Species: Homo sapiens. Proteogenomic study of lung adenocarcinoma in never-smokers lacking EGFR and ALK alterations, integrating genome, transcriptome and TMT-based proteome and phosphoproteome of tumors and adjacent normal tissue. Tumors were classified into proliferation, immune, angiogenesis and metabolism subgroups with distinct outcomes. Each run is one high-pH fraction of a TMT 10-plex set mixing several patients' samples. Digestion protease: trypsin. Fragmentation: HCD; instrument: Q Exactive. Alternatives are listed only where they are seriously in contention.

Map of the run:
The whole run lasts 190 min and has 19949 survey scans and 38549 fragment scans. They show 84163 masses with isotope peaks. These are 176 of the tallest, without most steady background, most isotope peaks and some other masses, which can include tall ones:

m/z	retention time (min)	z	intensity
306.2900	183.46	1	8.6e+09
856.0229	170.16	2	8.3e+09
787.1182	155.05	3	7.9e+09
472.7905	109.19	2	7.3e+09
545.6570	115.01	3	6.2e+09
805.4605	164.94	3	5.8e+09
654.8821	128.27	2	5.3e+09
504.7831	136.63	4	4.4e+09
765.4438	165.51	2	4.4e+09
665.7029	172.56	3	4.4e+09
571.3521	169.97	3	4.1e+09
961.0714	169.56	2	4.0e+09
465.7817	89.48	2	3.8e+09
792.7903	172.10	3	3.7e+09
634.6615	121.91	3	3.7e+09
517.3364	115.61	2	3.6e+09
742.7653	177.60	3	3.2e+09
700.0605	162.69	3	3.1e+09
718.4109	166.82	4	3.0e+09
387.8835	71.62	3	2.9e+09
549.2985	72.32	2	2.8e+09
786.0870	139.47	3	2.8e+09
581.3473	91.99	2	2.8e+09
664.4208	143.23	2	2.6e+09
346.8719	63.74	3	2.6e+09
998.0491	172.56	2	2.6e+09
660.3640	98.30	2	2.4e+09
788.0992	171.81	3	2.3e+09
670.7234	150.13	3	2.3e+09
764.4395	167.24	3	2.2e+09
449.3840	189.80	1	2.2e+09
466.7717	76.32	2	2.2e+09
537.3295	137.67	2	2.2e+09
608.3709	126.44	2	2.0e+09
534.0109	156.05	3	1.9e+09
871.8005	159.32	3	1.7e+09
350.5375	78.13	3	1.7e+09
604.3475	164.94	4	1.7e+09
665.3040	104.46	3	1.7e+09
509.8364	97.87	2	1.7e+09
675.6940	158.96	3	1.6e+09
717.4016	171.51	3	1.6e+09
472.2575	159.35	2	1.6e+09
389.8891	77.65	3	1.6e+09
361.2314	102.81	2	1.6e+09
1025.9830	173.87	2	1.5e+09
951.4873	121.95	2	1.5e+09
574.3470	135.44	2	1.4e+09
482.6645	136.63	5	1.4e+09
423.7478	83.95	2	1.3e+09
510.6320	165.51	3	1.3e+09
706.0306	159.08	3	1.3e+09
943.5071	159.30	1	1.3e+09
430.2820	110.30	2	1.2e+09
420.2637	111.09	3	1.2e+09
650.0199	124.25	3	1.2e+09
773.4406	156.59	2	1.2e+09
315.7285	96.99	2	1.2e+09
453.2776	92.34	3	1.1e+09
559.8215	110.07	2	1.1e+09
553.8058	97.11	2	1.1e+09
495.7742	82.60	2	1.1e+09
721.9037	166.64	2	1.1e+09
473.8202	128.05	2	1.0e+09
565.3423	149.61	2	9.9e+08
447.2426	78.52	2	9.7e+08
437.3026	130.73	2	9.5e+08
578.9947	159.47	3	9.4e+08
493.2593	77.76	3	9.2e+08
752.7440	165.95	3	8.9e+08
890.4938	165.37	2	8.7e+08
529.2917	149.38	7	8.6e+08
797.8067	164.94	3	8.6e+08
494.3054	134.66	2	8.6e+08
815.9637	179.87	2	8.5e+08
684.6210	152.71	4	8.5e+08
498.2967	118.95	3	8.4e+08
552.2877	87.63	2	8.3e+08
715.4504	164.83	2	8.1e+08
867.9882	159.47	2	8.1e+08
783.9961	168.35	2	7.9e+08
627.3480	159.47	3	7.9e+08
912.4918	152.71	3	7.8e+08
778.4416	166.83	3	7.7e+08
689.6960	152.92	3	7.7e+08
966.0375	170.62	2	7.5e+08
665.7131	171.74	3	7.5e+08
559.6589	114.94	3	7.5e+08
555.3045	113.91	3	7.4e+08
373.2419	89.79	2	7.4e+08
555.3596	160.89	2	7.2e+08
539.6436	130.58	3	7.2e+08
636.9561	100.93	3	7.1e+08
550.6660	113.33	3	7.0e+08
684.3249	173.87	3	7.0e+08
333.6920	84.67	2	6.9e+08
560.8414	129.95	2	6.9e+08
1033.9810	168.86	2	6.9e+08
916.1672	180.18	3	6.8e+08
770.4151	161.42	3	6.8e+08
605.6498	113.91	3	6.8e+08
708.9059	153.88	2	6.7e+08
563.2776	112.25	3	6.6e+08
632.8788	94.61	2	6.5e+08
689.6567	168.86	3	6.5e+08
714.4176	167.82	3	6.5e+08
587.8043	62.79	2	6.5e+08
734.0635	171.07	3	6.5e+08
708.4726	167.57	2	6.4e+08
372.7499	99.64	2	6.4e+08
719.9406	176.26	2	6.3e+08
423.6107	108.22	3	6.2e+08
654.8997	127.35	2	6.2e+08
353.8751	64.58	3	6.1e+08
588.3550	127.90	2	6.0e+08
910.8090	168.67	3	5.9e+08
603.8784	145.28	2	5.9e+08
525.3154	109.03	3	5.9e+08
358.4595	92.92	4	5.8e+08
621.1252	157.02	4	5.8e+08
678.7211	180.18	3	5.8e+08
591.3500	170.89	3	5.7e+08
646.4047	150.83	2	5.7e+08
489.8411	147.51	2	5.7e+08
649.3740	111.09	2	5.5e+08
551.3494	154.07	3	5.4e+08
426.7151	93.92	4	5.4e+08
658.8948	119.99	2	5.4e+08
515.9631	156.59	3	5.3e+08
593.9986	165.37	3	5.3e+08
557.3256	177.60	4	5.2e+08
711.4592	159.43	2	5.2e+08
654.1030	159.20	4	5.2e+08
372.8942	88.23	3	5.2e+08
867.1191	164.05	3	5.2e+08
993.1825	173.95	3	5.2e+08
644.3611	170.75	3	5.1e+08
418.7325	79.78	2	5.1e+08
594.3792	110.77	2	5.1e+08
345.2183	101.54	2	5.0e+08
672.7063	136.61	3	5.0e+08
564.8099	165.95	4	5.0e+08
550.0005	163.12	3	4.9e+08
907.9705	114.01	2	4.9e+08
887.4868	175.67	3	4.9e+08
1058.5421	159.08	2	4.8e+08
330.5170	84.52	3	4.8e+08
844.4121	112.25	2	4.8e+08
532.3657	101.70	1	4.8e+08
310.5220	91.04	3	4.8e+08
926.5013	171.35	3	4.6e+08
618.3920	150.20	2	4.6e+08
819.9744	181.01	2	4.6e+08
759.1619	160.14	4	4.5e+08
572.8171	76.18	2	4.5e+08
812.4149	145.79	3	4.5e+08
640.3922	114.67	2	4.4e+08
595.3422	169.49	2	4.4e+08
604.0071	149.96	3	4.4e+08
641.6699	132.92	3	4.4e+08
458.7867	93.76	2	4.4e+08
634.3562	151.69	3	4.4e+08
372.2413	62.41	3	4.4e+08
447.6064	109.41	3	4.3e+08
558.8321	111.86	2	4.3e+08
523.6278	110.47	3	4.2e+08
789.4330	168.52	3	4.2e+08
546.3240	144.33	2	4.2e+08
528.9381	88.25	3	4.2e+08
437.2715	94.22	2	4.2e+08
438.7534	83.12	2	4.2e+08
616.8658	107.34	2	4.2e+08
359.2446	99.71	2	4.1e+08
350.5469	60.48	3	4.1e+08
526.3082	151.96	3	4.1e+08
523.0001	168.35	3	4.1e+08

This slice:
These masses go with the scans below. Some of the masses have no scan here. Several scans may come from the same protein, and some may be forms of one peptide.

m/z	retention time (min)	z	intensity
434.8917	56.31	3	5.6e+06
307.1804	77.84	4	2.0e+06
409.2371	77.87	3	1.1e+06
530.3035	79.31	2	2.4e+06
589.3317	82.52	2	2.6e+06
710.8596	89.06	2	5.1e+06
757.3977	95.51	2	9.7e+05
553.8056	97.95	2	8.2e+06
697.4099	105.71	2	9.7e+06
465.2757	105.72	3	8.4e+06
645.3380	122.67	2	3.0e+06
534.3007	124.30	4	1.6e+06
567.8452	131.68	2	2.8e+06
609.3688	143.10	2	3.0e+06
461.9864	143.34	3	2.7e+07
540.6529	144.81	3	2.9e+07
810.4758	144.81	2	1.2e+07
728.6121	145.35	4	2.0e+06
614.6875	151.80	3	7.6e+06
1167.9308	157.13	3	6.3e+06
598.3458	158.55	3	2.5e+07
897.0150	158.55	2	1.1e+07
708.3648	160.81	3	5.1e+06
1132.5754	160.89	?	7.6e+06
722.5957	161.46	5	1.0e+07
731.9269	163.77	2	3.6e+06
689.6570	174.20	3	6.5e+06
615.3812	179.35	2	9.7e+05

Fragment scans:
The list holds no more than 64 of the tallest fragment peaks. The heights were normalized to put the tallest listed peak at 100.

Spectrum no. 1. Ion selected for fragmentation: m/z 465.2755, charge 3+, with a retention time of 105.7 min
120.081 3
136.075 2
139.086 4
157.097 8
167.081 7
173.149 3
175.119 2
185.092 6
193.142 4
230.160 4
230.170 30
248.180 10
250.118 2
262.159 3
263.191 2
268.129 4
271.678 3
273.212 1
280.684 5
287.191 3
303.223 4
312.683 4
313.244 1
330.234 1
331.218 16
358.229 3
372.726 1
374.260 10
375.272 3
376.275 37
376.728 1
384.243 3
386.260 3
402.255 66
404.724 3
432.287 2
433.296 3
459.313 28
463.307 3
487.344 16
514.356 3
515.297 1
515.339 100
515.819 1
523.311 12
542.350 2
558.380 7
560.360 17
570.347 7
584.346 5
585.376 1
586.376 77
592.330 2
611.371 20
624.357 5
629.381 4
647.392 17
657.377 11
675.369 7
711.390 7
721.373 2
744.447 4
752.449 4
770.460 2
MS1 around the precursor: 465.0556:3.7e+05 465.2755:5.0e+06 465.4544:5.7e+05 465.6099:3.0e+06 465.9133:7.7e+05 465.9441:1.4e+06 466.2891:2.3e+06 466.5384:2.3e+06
Top candidate: [+229.1629]-TALAPSTM[+15.9949]K[+229.1629]
Match probability: 99%
Explained peaks: 157.097 (int PS-CO) | 167.081 (int PS-H2O) | 185.092 (int PS) | 230.160 (y2-CH4SO²⁺) | 230.170 (whole tag) | 262.159 (y2²⁺) | 280.684 (y3-CH4SO²⁺) | 303.223 (a1) | 312.683 (y3²⁺) | 331.218 (b1) | 372.726 (y5-CH4SO²⁺) | 374.260 (a2) | 376.275 (y1) | 384.243 (b2-H2O) | 402.255 (b2) | 404.724 (y5²⁺) | 459.313 (y2-CH4SO) | 487.344 (a3) | 515.339 (b3) | 523.311 (y2) | 558.380 (a4) | 560.360 (y3-CH4SO) | 586.376 (b4) | 624.357 (y3) | 647.392 (y4-CH4SO) | 711.390 (y4) | 744.447 (y5-CH4SO) | 752.449 (b6-H2O) | 770.460 (b6)

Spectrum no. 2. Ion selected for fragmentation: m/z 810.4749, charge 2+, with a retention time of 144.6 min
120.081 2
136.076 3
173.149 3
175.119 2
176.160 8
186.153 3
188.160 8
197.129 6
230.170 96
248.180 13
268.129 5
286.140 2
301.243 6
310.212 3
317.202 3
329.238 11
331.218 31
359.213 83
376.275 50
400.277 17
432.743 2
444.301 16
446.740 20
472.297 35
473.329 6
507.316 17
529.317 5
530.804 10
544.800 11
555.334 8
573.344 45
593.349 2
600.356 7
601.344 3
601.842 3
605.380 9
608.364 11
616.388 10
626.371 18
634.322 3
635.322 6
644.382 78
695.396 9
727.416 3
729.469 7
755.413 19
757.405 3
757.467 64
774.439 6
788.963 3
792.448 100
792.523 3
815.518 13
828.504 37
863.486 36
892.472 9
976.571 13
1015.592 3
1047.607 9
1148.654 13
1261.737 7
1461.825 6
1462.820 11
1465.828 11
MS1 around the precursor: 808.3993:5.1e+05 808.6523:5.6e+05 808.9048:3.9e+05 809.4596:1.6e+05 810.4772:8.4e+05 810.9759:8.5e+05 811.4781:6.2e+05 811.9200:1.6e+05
Top candidate: [+229.1629]-EITALAPSTMK[+229.1629]
Match probability: 99%
Explained peaks: 230.170 (whole tag) | 268.129 (int PST-H2O) | 286.140 (int PST) | 331.218 (a1) | 359.213 (b1) | 376.275 (y1) | 444.301 (a2) | 472.297 (b2) | 507.316 (y2) | 555.334 (b3-H2O) | 573.344 (b3) | 608.364 (y3) | 616.388 (a4) | 626.371 (b4-H2O) | 644.382 (b4) | 695.396 (y4) | 729.469 (a5) | 757.467 (b5) | 774.439 (y5-H2O) | 792.448 (y5) | 828.504 (b6) | 863.486 (y6) | 976.571 (y7) | 1047.607 (y8) | 1148.654 (y9) | 1261.737 (y10)

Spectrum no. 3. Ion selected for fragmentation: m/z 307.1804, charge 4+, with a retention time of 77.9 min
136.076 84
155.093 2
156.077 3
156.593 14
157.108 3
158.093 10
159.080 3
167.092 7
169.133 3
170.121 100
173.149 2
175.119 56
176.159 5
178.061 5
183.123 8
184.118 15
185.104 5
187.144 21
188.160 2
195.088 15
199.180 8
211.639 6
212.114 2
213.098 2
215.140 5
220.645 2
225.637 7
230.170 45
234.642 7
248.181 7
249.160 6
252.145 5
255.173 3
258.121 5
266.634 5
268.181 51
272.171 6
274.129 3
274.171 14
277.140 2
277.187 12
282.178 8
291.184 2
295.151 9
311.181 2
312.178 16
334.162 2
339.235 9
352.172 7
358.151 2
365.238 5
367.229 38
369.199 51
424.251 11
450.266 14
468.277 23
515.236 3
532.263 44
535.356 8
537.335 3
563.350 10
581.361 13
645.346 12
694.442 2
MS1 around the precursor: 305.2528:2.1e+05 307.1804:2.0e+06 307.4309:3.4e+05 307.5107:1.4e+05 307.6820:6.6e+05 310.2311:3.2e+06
Top candidate: [+229.1629]-HTLLYGHR
Match probability: 99%
Explained peaks: 136.076 (Imm-Y) | 156.593 (y2²⁺) | 157.108 (y1-H2O) | 158.093 (y1-NH3) | 167.092 (int GH-CO) | 175.119 (y1) | 184.118 (b1²⁺) | 185.104 (y3²⁺) | 187.144 (int TL-CO) | 195.088 (int GH) | 215.140 (int TL) | 225.637 (b2-H2O²⁺) | 230.170 (whole tag) | 234.642 (b2²⁺) | 258.121 (y4-NH3²⁺) | 266.634 (y4²⁺) | 282.178 (b3-H2O²⁺) | 291.184 (b3²⁺) | 295.151 (y2-NH3) | 312.178 (y2) | 339.235 (a1) | 352.172 (y3-NH3) | 358.151 (int YGH) | 367.229 (b1) | 369.199 (y3) | 450.266 (b2-H2O) | 468.277 (b2) | 515.236 (y4-NH3) | 532.263 (y4) | 563.350 (b3-H2O) | 581.361 (b3) | 645.346 (y5) | 694.442 (b4)

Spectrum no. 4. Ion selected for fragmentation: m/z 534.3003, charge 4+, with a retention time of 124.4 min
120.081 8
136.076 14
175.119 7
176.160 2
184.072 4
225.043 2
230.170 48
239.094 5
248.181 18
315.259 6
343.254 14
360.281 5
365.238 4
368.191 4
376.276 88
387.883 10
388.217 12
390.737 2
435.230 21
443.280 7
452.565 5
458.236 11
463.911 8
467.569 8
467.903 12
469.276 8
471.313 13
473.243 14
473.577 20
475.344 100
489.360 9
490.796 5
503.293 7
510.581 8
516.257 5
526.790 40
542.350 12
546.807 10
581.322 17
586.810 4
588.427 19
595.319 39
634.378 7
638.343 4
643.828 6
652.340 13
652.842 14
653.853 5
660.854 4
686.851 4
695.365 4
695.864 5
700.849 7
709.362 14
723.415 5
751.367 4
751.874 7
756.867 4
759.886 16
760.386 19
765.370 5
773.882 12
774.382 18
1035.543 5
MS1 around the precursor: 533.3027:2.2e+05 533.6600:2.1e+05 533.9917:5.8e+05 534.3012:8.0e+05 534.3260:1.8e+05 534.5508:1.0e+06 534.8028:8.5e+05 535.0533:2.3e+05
Top candidate: [+229.1629]-LQYFRDHNNEIVK[+229.1629]
Match probability: 99%
Explained peaks: 120.081 (Imm-F) | 136.076 (Imm-Y) | 230.170 (whole tag) | 315.259 (a1) | 343.254 (b1) | 376.276 (y1) | 435.230 (b8³⁺) | 469.276 (b5²⁺) | 471.313 (b2) | 473.243 (b9³⁺) | 473.577 (b9³⁺+i) | 475.344 (y2) | 516.257 (b10³⁺) | 526.790 (b6²⁺) | 586.810 (b7-NH3²⁺) | 588.427 (y3) | 595.319 (b7²⁺) | 634.378 (b3) | 643.828 (b8-NH3²⁺) | 652.340 (b8²⁺) | 652.842 (b8²⁺+i) | 700.849 (b9-NH3²⁺) | 709.362 (b9²⁺) | 765.370 (b10-NH3²⁺) | 773.882 (b10²⁺) | 774.382 (b10²⁺+i) | 1035.543 (b6-NH3)

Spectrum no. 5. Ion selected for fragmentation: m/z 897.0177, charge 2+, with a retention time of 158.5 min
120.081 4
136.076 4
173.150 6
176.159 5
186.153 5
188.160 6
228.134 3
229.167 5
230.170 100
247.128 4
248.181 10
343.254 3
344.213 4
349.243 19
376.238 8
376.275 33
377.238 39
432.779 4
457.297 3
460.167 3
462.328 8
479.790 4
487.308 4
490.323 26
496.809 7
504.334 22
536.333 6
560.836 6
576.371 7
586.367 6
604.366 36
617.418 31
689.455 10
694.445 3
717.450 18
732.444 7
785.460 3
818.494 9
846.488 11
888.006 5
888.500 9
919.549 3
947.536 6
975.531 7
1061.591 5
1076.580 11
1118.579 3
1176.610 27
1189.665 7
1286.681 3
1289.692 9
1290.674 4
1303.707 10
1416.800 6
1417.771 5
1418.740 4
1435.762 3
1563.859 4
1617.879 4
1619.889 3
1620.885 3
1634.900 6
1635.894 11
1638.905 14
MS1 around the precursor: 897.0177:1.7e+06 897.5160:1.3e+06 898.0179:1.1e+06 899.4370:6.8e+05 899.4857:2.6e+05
Top candidate: [+229.1629]-FLNLTENDIQK[+229.1629]
Match probability: 99%
Explained peaks: 120.081 (Imm-F) | 228.134 (int LN) | 230.170 (whole tag) | 349.243 (a1) | 376.275 (y1) | 377.238 (b1) | 460.167 (int TEND) | 462.328 (a2) | 487.308 (y2-NH3) | 490.323 (b2) | 504.334 (y2) | 576.371 (a3) | 604.366 (b3) | 617.418 (y3) | 689.455 (a4) | 717.450 (b4) | 732.444 (y4) | 818.494 (b5) | 846.488 (y5) | 888.006 (precursor-H2O²⁺) | 888.500 (precursor-NH3²⁺) | 919.549 (a6) | 947.536 (b6) | 975.531 (y6) | 1061.591 (b7) | 1076.580 (y7) | 1176.610 (b8) | 1189.665 (y8) | 1286.681 (y9-NH3) | 1289.692 (b9) | 1303.707 (y9) | 1416.800 (y10)

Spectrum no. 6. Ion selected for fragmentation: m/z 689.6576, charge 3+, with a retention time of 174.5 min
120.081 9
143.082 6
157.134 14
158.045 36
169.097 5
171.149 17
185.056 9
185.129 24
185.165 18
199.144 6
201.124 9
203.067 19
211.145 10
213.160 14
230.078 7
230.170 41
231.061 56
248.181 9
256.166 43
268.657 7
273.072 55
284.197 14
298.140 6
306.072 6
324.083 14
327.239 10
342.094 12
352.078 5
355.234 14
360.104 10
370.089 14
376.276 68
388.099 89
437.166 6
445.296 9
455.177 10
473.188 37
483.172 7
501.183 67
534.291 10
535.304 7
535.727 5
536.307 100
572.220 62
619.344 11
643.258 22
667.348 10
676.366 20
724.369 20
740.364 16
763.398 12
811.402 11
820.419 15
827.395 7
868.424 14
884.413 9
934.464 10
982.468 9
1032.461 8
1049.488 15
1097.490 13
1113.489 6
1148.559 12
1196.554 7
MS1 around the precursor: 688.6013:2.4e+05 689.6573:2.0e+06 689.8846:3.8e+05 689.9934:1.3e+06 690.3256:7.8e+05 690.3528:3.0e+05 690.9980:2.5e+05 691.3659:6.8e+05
Top candidate: [+42.0106]-DDDIAALVVDNGSGM[+15.9949]C[+57.0215]K[+229.1629]
Match probability: 99%
Explained peaks: 143.082 (int AA) | 157.134 (int IA-CO) | 158.045 (b1) | 171.149 (int VV-CO) | 185.129 (int IA) | 185.165 (int LV-CO) | 199.144 (int VV) | 203.067 (int DD-CO) | 213.160 (int LV) | 230.078 (int DN) | 230.170 (whole tag) | 231.061 (int DD) | 256.166 (int IAA) | 268.657 (y2²⁺) | 273.072 (b2) | 284.197 (int ALV) | 355.234 (int AALV) | 360.104 (a3) | 370.089 (b3-H2O) | 376.276 (y1) | 388.099 (b3) | 473.188 (a4) | 483.172 (b4-H2O) | 501.183 (b4) | 536.307 (y2) | 572.220 (b5) | 619.344 (y3-CH4SO) | 643.258 (b6) | 676.366 (y4-CH4SO) | 740.364 (y4) | 763.398 (y5-CH4SO) | 820.419 (y6-CH4SO) | 827.395 (y5) | 884.413 (y6) | 934.464 (y7-CH4SO) | 1049.488 (y8-CH4SO) | 1113.489 (y8) | 1148.559 (y9-CH4SO)

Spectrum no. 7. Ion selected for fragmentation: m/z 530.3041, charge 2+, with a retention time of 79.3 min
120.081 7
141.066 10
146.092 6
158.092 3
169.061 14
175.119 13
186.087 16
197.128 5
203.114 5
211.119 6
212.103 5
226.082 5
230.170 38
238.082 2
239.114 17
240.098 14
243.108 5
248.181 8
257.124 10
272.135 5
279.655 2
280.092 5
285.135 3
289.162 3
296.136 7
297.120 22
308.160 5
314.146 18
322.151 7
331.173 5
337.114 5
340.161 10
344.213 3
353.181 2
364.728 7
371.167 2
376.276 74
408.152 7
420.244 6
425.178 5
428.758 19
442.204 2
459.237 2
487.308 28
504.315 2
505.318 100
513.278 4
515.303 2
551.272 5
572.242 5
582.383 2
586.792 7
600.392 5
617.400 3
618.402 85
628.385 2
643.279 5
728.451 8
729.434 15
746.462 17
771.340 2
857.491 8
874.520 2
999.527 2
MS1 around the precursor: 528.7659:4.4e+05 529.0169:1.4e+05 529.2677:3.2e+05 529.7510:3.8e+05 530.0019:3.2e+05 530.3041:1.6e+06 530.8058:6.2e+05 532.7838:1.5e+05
Top candidate: ANQQLEK[+229.1629]
Match probability: 99%
Explained peaks: 158.092 (a2) | 169.061 (b2-NH3) | 186.087 (b2) | 230.170 (whole tag) | 243.108 (int NQ) | 257.124 (int QQ) | 296.136 (b3-H2O) | 297.120 (b3-NH3) | 314.146 (b3) | 364.728 (y4-H2O²⁺) | 371.167 (int NQQ) | 376.276 (y1) | 425.178 (b4-NH3) | 428.758 (y5-H2O²⁺) | 442.204 (b4) | 487.308 (y2-H2O) | 505.318 (y2) | 600.392 (y3-H2O) | 618.402 (y3) | 728.451 (y4-H2O) | 729.434 (y4-NH3) | 746.462 (y4) | 857.491 (y5-NH3) | 874.520 (y5)

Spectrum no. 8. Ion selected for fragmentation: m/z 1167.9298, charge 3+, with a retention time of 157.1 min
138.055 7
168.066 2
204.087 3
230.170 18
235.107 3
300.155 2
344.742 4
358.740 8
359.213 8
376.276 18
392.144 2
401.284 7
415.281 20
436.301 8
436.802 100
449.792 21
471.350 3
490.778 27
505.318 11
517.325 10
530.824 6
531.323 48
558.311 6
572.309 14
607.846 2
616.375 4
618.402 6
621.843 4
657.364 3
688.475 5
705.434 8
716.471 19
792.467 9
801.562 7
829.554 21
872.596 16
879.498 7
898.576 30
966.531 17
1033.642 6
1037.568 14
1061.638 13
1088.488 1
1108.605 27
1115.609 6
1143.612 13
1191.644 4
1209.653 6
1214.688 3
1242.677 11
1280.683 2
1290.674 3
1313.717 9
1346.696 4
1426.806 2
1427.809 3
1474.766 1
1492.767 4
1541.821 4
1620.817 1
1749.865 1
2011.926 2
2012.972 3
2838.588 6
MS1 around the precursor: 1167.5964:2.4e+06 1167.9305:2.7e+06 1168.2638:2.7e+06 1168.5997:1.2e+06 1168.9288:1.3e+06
Top candidate: [+229.1629]-EK[+229.1629]LC[+47.9847]YVALDFEQEM[+15.9949]ATAASSSSLEK[+229.1629]
Match probability: 90%
Explained peaks: 230.170 (whole tag) | 300.155 (int ALD) | 358.740 (b2²⁺) | 359.213 (b1) | 376.276 (y1) | 392.144 (int DFE) | 415.281 (b3²⁺) | 471.350 (int K[+229.1629]L) | 490.778 (b4²⁺) | 505.318 (y2) | 572.309 (b5²⁺) | 618.402 (y3) | 621.843 (b6²⁺) | 657.364 (b7²⁺) | 688.475 (a2) | 705.434 (y4) | 716.471 (b2) | 792.467 (y5) | 801.562 (a3) | 829.554 (b3) | 879.498 (y6) | 966.531 (y7) | 1037.568 (y8) | 1108.605 (y9) | 1115.609 (a5) | 1143.612 (b5) | 1191.644 (y10-H2O) | 1209.653 (y10) | 1214.688 (a6) | 1242.677 (b6) | 1280.683 (y11) | 1313.717 (b7) | 1426.806 (b8) | 1427.809 (b8+i) | 1492.767 (y13-CH4SO) | 1541.821 (b9) | 1620.817 (y14-CH4SO) | 1749.865 (y15-CH4SO)

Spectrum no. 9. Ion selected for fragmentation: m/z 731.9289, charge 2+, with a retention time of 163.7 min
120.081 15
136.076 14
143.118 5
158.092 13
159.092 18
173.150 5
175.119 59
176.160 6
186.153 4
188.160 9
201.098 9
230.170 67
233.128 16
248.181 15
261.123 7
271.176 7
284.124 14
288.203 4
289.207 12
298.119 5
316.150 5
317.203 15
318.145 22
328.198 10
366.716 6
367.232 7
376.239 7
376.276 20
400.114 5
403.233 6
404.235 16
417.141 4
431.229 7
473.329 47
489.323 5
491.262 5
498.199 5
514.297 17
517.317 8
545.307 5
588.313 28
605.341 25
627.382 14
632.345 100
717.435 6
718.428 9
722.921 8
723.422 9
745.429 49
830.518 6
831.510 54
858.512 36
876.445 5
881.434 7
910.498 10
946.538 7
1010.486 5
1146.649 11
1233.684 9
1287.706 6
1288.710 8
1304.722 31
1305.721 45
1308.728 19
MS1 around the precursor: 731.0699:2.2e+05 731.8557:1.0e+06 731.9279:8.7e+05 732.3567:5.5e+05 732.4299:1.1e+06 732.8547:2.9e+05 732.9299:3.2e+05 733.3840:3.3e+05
Top candidate: [+229.1629]-SSLDLLPYGLR
Match probability: 99%
Explained peaks: 136.076 (Imm-Y) | 158.092 (y1-NH3) | 175.119 (y1) | 230.170 (whole tag) | 233.128 (int PY-CO) | 261.123 (int PY) | 271.176 (y2-NH3) | 288.203 (y2) | 289.207 (a1) | 316.150 (int SLD) | 317.203 (b1) | 318.145 (int PYG) | 328.198 (y3-NH3) | 376.239 (a2) | 404.235 (b2) | 431.229 (int LPYG) | 489.323 (a3) | 491.262 (y4-NH3) | 517.317 (b3) | 588.313 (y5-NH3) | 605.341 (y5) | 632.345 (b4) | 717.435 (a5) | 718.428 (y6) | 722.921 (precursor-H2O²⁺) | 723.422 (precursor-H2O²⁺+i) | 745.429 (b5) | 830.518 (a6) | 831.510 (y7) | 858.512 (b6) | 946.538 (y8) | 1146.649 (y10)

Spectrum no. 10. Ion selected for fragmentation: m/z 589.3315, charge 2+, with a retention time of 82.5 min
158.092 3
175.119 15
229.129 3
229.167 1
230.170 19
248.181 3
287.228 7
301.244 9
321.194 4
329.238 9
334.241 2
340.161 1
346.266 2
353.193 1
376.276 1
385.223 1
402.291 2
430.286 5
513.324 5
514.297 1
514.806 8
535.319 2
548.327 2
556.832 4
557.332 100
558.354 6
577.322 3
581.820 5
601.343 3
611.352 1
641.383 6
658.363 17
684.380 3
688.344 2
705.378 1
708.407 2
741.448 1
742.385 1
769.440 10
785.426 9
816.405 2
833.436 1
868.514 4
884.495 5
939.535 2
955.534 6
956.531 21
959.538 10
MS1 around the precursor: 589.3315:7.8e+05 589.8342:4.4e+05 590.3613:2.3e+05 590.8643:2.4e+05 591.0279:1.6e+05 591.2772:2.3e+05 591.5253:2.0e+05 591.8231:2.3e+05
Top candidate: [+229.1629]-VTM[+15.9949]QQVAR
Match probability: 99%
Explained peaks: 158.092 (y1-NH3) | 175.119 (y1) | 229.129 (y2-NH3) | 230.170 (whole tag) | 301.244 (a1) | 329.238 (b1) | 402.291 (a2) | 430.286 (b2) | 513.324 (b3-CH4SO) | 557.332 (precursor-CH4SO²⁺) | 577.322 (b3) | 601.343 (y5) | 641.383 (b4-CH4SO) | 684.380 (y6-CH4SO) | 705.378 (b4) | 769.440 (b5-CH4SO) | 785.426 (y7-CH4SO) | 816.405 (b5-NH3) | 833.436 (b5) | 868.514 (b6-CH4SO)

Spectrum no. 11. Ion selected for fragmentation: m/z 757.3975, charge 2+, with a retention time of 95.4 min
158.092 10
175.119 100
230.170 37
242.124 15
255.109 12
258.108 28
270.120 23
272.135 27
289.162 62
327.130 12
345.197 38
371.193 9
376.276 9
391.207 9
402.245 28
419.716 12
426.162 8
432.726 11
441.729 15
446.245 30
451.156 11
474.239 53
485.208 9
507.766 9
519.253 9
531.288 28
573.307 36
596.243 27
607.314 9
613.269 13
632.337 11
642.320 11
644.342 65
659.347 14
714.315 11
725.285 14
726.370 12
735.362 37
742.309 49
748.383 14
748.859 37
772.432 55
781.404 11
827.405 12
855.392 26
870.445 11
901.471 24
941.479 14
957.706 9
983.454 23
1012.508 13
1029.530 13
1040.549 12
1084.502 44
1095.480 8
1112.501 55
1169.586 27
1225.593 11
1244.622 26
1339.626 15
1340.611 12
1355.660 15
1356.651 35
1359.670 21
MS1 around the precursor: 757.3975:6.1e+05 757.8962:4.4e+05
Top candidate: [+229.1629]-DEVAHTLTENR
Match probability: 99%
Explained peaks: 158.092 (y1-NH3) | 175.119 (y1) | 230.170 (whole tag) | 272.135 (y2-NH3) | 289.162 (y2) | 345.197 (b1) | 391.207 (b5²⁺) | 432.726 (b6-H2O²⁺) | 441.729 (b6²⁺) | 446.245 (a2) | 474.239 (b2) | 519.253 (y4) | 573.307 (b3) | 632.337 (y5) | 644.342 (b4) | 748.383 (precursor-H2O²⁺) | 781.404 (b5) | 870.445 (y7) | 941.479 (y8) | 1040.549 (y9) | 1169.586 (y10)

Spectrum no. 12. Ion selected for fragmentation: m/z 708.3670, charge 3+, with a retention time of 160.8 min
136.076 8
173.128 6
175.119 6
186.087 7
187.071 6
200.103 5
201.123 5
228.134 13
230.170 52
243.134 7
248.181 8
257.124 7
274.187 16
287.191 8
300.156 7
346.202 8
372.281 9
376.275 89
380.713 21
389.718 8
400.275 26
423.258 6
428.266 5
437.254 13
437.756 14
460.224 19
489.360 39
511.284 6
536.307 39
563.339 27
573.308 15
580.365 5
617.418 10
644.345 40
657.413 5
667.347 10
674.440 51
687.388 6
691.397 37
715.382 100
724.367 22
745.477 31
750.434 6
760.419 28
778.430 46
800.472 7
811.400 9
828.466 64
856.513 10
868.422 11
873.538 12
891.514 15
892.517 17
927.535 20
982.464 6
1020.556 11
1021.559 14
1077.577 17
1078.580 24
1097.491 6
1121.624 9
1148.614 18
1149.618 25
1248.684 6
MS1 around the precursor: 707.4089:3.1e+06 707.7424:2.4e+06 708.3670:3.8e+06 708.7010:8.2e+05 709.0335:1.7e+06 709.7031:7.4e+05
Top candidate: [+229.1629]-DDIAALVVDNGSGMC[+57.0215]K[+229.1629]
Match probability: 99%
Explained peaks: 230.170 (whole tag) | 300.156 (int DIA) | 376.275 (y1) | 460.224 (b2) | 536.307 (y2) | 573.308 (b3) | 644.345 (b4) | 667.347 (y3) | 687.388 (a5) | 715.382 (b5) | 724.367 (y4) | 800.472 (a6) | 811.400 (y5) | 828.466 (b6) | 868.422 (y6) | 927.535 (b7) | 982.464 (y7) | 1097.491 (y8)

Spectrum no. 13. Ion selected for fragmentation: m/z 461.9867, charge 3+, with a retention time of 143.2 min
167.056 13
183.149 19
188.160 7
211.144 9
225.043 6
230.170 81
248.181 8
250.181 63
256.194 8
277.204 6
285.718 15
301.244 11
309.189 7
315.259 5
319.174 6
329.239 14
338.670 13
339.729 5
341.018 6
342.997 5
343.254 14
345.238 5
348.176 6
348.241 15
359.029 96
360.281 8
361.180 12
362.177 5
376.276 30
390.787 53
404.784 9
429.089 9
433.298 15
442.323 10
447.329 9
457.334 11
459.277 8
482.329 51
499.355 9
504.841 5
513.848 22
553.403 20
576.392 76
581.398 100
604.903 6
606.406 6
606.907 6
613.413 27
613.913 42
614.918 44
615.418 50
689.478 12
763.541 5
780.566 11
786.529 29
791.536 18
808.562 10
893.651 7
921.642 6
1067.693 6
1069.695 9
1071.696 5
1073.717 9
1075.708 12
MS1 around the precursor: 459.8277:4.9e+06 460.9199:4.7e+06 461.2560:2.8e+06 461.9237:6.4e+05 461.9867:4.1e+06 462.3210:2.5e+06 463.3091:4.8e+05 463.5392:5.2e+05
Top candidate: [+229.1629]-LRVPILSK[+229.1629]
Match probability: 99%
Explained peaks: 230.170 (whole tag) | 250.181 (b2²⁺) | 315.259 (a1) | 339.729 (b4-NH3²⁺) | 343.254 (b1) | 345.238 (y4²⁺) | 348.241 (b4²⁺) | 376.276 (y1) | 404.784 (b5²⁺) | 482.329 (b2-NH3) | 499.355 (b2) | 504.841 (b7²⁺) | 576.392 (y3) | 581.398 (b3-NH3) | 689.478 (y4) | 780.566 (a5) | 786.529 (y5) | 791.536 (b5-NH3) | 808.562 (b5) | 893.651 (a6) | 921.642 (b6)

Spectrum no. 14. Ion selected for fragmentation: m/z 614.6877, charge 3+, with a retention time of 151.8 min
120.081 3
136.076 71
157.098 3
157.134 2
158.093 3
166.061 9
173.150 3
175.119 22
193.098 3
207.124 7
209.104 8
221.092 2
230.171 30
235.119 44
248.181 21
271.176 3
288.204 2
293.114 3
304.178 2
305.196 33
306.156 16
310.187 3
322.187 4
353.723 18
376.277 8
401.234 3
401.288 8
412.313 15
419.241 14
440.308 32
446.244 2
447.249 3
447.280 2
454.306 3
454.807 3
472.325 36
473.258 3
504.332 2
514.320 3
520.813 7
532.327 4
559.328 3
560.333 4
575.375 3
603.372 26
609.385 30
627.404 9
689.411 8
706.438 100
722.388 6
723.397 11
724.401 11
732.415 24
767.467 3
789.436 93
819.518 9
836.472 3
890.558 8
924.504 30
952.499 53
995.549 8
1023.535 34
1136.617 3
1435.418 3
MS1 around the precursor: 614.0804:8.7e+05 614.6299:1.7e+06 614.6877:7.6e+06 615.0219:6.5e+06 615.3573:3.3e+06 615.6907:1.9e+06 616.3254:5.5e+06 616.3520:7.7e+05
Top candidate: [+229.1629]-PIYEGYALPHAILR
Match probability: 99%
Explained peaks: 136.076 (Imm-Y) | 158.093 (y1-NH3) | 175.119 (y1) | 193.098 (int GY-CO) | 207.124 (int PH-CO) | 209.104 (int HA) | 221.092 (int GY) | 230.171 (whole tag) | 235.119 (int PH) | 271.176 (y2-NH3) | 288.204 (y2) | 293.114 (int YE) | 305.196 (y5²⁺) | 306.156 (int PHA) | 322.187 (int HAI) | 353.723 (y6²⁺) | 401.288 (y3) | 412.313 (a2) | 419.241 (int ALPH) | 440.308 (b2) | 472.325 (y4) | 532.327 (int PHAIL) | 575.375 (a3) | 603.372 (b3) | 609.385 (y5) | 689.411 (y6-NH3) | 706.438 (y6) | 732.415 (b4) | 789.436 (b5) | 819.518 (y7) | 890.558 (y8) | 924.504 (a6) | 952.499 (b6) | 995.549 (a7) | 1023.535 (b7) | 1136.617 (b8)

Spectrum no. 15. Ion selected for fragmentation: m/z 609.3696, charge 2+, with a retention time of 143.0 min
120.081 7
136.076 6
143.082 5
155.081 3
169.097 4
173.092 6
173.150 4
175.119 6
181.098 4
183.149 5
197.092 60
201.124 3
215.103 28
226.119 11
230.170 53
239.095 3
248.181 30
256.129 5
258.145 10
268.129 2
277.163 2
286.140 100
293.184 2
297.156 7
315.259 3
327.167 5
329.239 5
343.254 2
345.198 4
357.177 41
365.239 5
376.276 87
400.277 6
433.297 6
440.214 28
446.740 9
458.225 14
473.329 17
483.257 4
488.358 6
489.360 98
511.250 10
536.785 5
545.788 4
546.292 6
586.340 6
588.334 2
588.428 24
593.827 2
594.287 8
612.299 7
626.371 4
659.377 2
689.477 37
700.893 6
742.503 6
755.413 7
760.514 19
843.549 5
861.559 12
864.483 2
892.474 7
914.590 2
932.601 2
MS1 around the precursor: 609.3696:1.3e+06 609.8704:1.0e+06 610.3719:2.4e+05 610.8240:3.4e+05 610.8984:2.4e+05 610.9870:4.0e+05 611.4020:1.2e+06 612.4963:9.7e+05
Top candidate: [+42.0106]-TAAATATVLK[+229.1629]
Match probability: 99%
Explained peaks: 143.082 (int AA) | 155.081 (int AT-H2O) | 173.092 (int AT) | 197.092 (b2-H2O) | 201.124 (int TV) | 215.103 (b2) | 230.170 (whole tag) | 258.145 (a3) | 268.129 (b3-H2O) | 286.140 (b3) | 357.177 (b4) | 376.276 (y1) | 440.214 (b5-H2O) | 458.225 (b5) | 489.360 (y2) | 511.250 (b6-H2O) | 588.428 (y3) | 612.299 (b7-H2O) | 689.477 (y4) | 742.503 (y5-H2O) | 760.514 (y5) | 843.549 (y6-H2O) | 861.559 (y6) | 914.590 (y7-H2O) | 932.601 (y7)

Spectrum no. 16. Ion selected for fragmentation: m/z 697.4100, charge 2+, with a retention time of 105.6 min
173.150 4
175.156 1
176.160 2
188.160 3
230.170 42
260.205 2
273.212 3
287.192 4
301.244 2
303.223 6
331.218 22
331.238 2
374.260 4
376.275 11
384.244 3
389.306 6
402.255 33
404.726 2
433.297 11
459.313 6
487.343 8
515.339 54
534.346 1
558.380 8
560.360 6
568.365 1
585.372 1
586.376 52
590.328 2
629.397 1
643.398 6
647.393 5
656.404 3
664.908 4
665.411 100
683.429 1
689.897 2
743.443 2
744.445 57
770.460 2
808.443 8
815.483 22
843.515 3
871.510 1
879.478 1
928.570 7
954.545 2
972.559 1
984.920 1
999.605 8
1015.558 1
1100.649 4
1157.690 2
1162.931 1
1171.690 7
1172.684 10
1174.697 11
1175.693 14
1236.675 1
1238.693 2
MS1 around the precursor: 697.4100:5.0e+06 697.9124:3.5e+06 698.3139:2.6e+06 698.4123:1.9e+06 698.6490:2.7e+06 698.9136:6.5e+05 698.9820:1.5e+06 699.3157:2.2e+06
Same neutral mass as scan 1, in a different charge state and at about the same time. Shared peaks include that scan's b1, b2, b3, b4, b6, y1 and y5²⁺.
Top candidate: [+229.1629]-TALAPSTM[+15.9949]K[+229.1629]
Match probability: 99%
Explained peaks: 230.170 (whole tag) | 303.223 (a1) | 331.218 (b1) | 374.260 (a2) | 376.275 (y1) | 384.244 (b2-H2O) | 402.255 (b2) | 404.726 (y5²⁺) | 459.313 (y2-CH4SO) | 487.343 (a3) | 515.339 (b3) | 558.380 (a4) | 560.360 (y3-CH4SO) | 568.365 (b4-H2O) | 586.376 (b4) | 647.393 (y4-CH4SO) | 665.411 (precursor-CH4SO²⁺) | 683.429 (b5) | 744.445 (y5-CH4SO) | 770.460 (b6) | 808.443 (y5) | 815.483 (y6-CH4SO) | 843.515 (a7) | 871.510 (b7) | 879.478 (y6) | 928.570 (y7-CH4SO) | 954.545 (b8-CH4SO) | 999.605 (y8-CH4SO)

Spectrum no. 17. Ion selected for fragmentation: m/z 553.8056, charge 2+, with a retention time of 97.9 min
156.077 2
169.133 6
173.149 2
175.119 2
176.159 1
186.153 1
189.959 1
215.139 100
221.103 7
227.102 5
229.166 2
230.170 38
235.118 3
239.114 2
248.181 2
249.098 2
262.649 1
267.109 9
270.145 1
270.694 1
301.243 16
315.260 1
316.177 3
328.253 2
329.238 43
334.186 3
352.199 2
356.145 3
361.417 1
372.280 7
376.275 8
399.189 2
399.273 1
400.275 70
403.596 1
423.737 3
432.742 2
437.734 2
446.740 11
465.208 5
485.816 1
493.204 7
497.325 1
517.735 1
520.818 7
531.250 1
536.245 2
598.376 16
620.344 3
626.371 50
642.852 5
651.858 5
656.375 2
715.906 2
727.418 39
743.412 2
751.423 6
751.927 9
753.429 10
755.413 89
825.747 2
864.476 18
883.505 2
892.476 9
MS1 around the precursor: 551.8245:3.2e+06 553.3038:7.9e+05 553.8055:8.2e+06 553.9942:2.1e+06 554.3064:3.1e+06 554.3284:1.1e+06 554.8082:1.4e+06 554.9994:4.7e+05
Top candidate: [+229.1629]-VAPEEHPV
Match probability: 95%
Explained peaks: 215.139 (y2) | 227.102 (int PE) | 230.170 (whole tag) | 235.118 (int HP) | 239.114 (int EH-CO) | 249.098 (int EH-H2O) | 267.109 (int EH) | 301.243 (a1) | 329.238 (b1) | 334.186 (y3-H2O) | 352.199 (y3) | 356.145 (int PEE) | 372.280 (a2) | 400.275 (b2) | 437.734 (b6-H2O²⁺) | 446.740 (b6²⁺) | 493.204 (int PEEH) | 497.325 (b3) | 598.376 (a4) | 626.371 (b4) | 727.418 (a5) | 755.413 (b5) | 864.476 (a6) | 892.476 (b6)

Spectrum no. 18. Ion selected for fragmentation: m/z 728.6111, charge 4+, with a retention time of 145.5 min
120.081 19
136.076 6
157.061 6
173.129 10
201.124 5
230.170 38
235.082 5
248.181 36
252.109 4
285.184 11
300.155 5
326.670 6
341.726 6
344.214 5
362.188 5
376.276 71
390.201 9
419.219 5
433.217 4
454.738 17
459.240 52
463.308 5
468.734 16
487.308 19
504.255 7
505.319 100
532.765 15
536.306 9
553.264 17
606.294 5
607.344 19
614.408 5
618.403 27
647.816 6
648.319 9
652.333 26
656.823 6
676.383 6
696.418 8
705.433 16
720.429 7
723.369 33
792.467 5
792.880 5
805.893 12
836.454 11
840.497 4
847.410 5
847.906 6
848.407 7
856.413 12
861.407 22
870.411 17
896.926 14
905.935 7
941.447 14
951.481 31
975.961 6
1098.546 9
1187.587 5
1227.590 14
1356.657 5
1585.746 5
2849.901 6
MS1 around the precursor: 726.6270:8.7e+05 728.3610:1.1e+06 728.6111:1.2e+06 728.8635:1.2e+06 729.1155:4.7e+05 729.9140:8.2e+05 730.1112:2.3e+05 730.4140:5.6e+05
Against scan 8, the neutral mass is about 590.35 Da lighter. The peaks in common include scan 8's y1, y2, y3, y4 and y5. Shifted by that mass: scan 8's b5 to 553.264 (b2 here), b6 to 652.333 (b3 here), b7 to 723.369 (b4 here), b8 to 836.454 (b5 here), b9 to 951.481 (b6 here).
Top candidate: [+229.1629]-C[+57.0215]YVALDFEQEM[+15.9949]ATAASSSSLEK[+229.1629]
Match probability: 99%
Explained peaks: 120.081 (Imm-F) | 136.076 (Imm-Y) | 173.129 (int SL-CO) | 201.124 (int SL) | 230.170 (whole tag) | 300.155 (int ALD) | 344.214 (y4-H2O²⁺) | 376.276 (y1) | 390.201 (b1) | 487.308 (y2-H2O) | 505.319 (y2) | 553.264 (b2) | 618.403 (y3) | 652.333 (b3) | 705.433 (y4) | 723.369 (b4) | 792.467 (y5) | 836.454 (b5) | 951.481 (b6) | 1098.546 (b7) | 1227.590 (b8)

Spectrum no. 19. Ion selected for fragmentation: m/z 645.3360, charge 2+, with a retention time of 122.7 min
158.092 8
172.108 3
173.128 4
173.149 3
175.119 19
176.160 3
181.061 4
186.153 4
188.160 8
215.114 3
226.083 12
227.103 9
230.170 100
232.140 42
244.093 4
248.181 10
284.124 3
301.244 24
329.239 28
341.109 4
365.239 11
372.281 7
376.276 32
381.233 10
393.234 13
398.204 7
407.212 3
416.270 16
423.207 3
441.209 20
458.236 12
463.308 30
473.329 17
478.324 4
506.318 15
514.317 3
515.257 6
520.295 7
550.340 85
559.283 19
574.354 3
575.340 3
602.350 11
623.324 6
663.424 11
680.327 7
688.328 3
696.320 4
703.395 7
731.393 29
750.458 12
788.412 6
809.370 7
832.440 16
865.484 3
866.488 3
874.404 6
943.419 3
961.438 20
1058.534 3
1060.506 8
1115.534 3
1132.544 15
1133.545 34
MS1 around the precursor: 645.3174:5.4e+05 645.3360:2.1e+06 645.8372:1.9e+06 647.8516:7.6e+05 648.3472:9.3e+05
Top candidate: [+229.1629]-VSWETPEGR
Match probability: 99%
Explained peaks: 158.092 (y1-NH3) | 175.119 (y1) | 215.114 (y2-NH3) | 230.170 (whole tag) | 232.140 (y2) | 284.124 (int PEG) | 301.244 (a1) | 329.239 (b1) | 416.270 (b2) | 441.209 (y4-NH3) | 458.236 (y4) | 559.283 (y5) | 574.354 (a3) | 602.350 (b3) | 688.328 (y6) | 703.395 (a4) | 731.393 (b4) | 832.440 (b5) | 874.404 (y7) | 943.419 (y8-H2O) | 961.438 (y8) | 1058.534 (b7)

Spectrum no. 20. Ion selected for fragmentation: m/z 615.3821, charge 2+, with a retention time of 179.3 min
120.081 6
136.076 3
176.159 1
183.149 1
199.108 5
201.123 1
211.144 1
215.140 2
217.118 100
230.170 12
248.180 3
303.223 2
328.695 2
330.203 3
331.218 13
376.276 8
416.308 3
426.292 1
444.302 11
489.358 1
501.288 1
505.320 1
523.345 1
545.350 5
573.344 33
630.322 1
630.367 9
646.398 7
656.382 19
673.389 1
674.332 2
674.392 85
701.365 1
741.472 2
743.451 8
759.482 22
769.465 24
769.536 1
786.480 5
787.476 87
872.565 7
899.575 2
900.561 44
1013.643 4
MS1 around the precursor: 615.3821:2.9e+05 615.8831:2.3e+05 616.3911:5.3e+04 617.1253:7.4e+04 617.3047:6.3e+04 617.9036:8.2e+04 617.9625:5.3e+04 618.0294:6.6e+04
Top candidate: [+229.1629]-TLETLLLPT
Match probability: 99%
Explained peaks: 183.149 (int LP-CO) | 199.108 (y2-H2O) | 211.144 (int LP) | 215.140 (int TL) | 217.118 (y2) | 230.170 (whole tag) | 303.223 (a1) | 330.203 (y3) | 331.218 (b1) | 416.308 (a2) | 426.292 (b2-H2O) | 444.302 (b2) | 545.350 (a3) | 573.344 (b3) | 646.398 (a4) | 656.382 (b4-H2O) | 674.392 (b4) | 759.482 (a5) | 769.465 (b5-H2O) | 787.476 (b5) | 872.565 (a6) | 900.561 (b6) | 1013.643 (b7)

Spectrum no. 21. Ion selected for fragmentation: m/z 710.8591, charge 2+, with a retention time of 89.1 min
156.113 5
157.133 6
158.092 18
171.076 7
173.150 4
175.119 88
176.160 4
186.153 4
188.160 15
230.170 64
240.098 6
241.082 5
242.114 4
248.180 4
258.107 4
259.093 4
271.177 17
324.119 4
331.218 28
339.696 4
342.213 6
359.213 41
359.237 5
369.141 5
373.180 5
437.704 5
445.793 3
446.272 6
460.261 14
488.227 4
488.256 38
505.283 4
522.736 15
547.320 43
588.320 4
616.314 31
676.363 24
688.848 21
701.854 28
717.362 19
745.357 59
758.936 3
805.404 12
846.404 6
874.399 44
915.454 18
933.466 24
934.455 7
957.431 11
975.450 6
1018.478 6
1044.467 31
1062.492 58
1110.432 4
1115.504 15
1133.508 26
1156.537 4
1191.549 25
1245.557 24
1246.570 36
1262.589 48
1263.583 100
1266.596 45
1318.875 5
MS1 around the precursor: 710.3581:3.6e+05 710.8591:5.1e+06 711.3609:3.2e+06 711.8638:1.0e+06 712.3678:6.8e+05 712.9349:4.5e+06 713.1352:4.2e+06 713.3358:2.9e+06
Top candidate: [+229.1629]-EEQEETSAIR
Match probability: 99%
Explained peaks: 158.092 (y1-NH3) | 175.119 (y1) | 230.170 (whole tag) | 240.098 (int EQ-H2O) | 241.082 (int EE-H2O) | 258.107 (int EQ) | 259.093 (int EE) | 271.177 (y2-NH3) | 331.218 (a1) | 342.213 (y3-NH3) | 359.213 (b1) | 359.237 (y3) | 446.272 (y4) | 460.261 (a2) | 488.256 (b2) | 547.320 (y5) | 588.320 (a3) | 616.314 (b3) | 676.363 (y6) | 701.854 (precursor-H2O²⁺) | 717.362 (a4) | 745.357 (b4) | 805.404 (y7) | 846.404 (a5) | 874.399 (b5) | 915.454 (y8-H2O) | 933.466 (y8) | 957.431 (b6-H2O) | 975.450 (b6) | 1044.467 (b7-H2O) | 1115.504 (b8-H2O) | 1133.508 (b8)

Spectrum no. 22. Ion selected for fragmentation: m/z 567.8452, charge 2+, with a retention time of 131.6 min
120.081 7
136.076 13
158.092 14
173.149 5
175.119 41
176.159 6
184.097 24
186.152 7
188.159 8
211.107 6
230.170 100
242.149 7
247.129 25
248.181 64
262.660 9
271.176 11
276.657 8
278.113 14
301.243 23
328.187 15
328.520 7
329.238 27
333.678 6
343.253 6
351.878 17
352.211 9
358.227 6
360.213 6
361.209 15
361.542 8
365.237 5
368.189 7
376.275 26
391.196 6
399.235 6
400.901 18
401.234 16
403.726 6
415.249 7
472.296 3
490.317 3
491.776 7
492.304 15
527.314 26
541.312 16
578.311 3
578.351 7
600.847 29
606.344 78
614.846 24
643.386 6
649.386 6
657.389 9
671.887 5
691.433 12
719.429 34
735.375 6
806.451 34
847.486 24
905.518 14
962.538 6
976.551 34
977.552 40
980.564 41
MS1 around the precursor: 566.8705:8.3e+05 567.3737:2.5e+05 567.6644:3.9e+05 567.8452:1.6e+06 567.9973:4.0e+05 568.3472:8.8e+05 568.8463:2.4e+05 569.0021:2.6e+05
Top candidate: [+229.1629]-VYNIQIR
Match probability: 99%
Explained peaks: 136.076 (Imm-Y) | 158.092 (y1-NH3) | 175.119 (y1) | 230.170 (whole tag) | 271.176 (y2-NH3) | 301.243 (a1) | 329.238 (b1) | 391.196 (int YNI) | 399.235 (y3-NH3) | 403.726 (y6²⁺) | 492.304 (b2) | 578.351 (a3) | 606.344 (b3) | 643.386 (y5) | 691.433 (a4) | 719.429 (b4) | 806.451 (y6) | 847.486 (b5)

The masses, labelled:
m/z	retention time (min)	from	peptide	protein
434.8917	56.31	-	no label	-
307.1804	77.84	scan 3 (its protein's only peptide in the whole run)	[+229.1629]-HTLLYGHR	LGALS8 (rests on one peptide)
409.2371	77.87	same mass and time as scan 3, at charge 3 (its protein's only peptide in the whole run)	[+229.1629]-HTLLYGHR	LGALS8 (rests on one peptide)
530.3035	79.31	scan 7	ANQQLEK[+229.1629]	IQGAP2
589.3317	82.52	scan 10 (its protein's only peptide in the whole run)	[+229.1629]-VTM[+15.9949]QQVAR	MICU1 (rests on one peptide)
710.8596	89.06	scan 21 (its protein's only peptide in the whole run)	[+229.1629]-EEQEETSAIR	SEC24D (rests on one peptide)
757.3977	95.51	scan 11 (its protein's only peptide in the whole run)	[+229.1629]-DEVAHTLTENR	AKT1 (rests on one peptide)
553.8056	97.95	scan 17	[+229.1629]-VAPEEHPV	ACTB (or a close relative)
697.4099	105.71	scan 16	[+229.1629]-TALAPSTM[+15.9949]K[+229.1629]	ACTB (or a close relative)
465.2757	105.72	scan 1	[+229.1629]-TALAPSTM[+15.9949]K[+229.1629]	ACTB (or a close relative)
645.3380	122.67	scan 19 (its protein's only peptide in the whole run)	[+229.1629]-VSWETPEGR	SRPX (rests on one peptide)
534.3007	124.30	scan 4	[+229.1629]-LQYFRDHNNEIVK[+229.1629]	IQGAP2
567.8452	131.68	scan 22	[+229.1629]-VYNIQIR	LCP2
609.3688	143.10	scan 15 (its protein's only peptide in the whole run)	[+42.0106]-TAAATATVLK[+229.1629]	PHLDA3 (rests on one peptide)
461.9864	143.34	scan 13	[+229.1629]-LRVPILSK[+229.1629]	LCP2
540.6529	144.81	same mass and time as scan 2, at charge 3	[+229.1629]-EITALAPSTMK[+229.1629]	ACTB (or a close relative)
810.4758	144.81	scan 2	[+229.1629]-EITALAPSTMK[+229.1629]	ACTB (or a close relative)
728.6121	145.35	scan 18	[+229.1629]-C[+57.0215]YVALDFEQEM[+15.9949]ATAASSSSLEK[+229.1629]	ACTB (or a close relative)
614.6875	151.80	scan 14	[+229.1629]-PIYEGYALPHAILR	ACTB (or a close relative)
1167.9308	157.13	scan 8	[+229.1629]-EK[+229.1629]LC[+47.9847]YVALDFEQEM[+15.9949]ATAASSSSLEK[+229.1629]	ACTB (or a close relative)
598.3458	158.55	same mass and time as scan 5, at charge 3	[+229.1629]-FLNLTENDIQK[+229.1629]	LCP2
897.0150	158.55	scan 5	[+229.1629]-FLNLTENDIQK[+229.1629]	LCP2
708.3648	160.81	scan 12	[+229.1629]-DDIAALVVDNGSGMC[+57.0215]K[+229.1629]	ACTB
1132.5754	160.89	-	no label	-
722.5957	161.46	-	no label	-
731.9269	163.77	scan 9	[+229.1629]-SSLDLLPYGLR	IQGAP2
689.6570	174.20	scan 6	[+42.0106]-DDDIAALVVDNGSGM[+15.9949]C[+57.0215]K[+229.1629]	ACTB
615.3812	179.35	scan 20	[+229.1629]-TLETLLLPT	IQGAP2

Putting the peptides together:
- Scans 1, 2, 6, 8, 12, 14, 16, 17 and 18: 8 peptides of Actin, cytoplasmic 1 (ACTB, P60709). These scans cover residues 2-18, 96-103, 164-177, 214-238 and 316-326 of its 375 residues. 6 of the peptides could also come from a close relative.
- Scans 4, 7, 9 and 20: 4 peptides of Ras GTPase-activating-like protein IQGAP2 (IQGAP2, Q13576). These scans cover residues 472-480, 744-756, 817-823 and 1064-1074 of its 1575 residues.
- Scans 5, 13 and 22: 3 peptides of Lymphocyte cytosolic protein 2 (LCP2, Q13094). These scans cover residues 46-56, 60-67 and 469-475 of its 533 residues.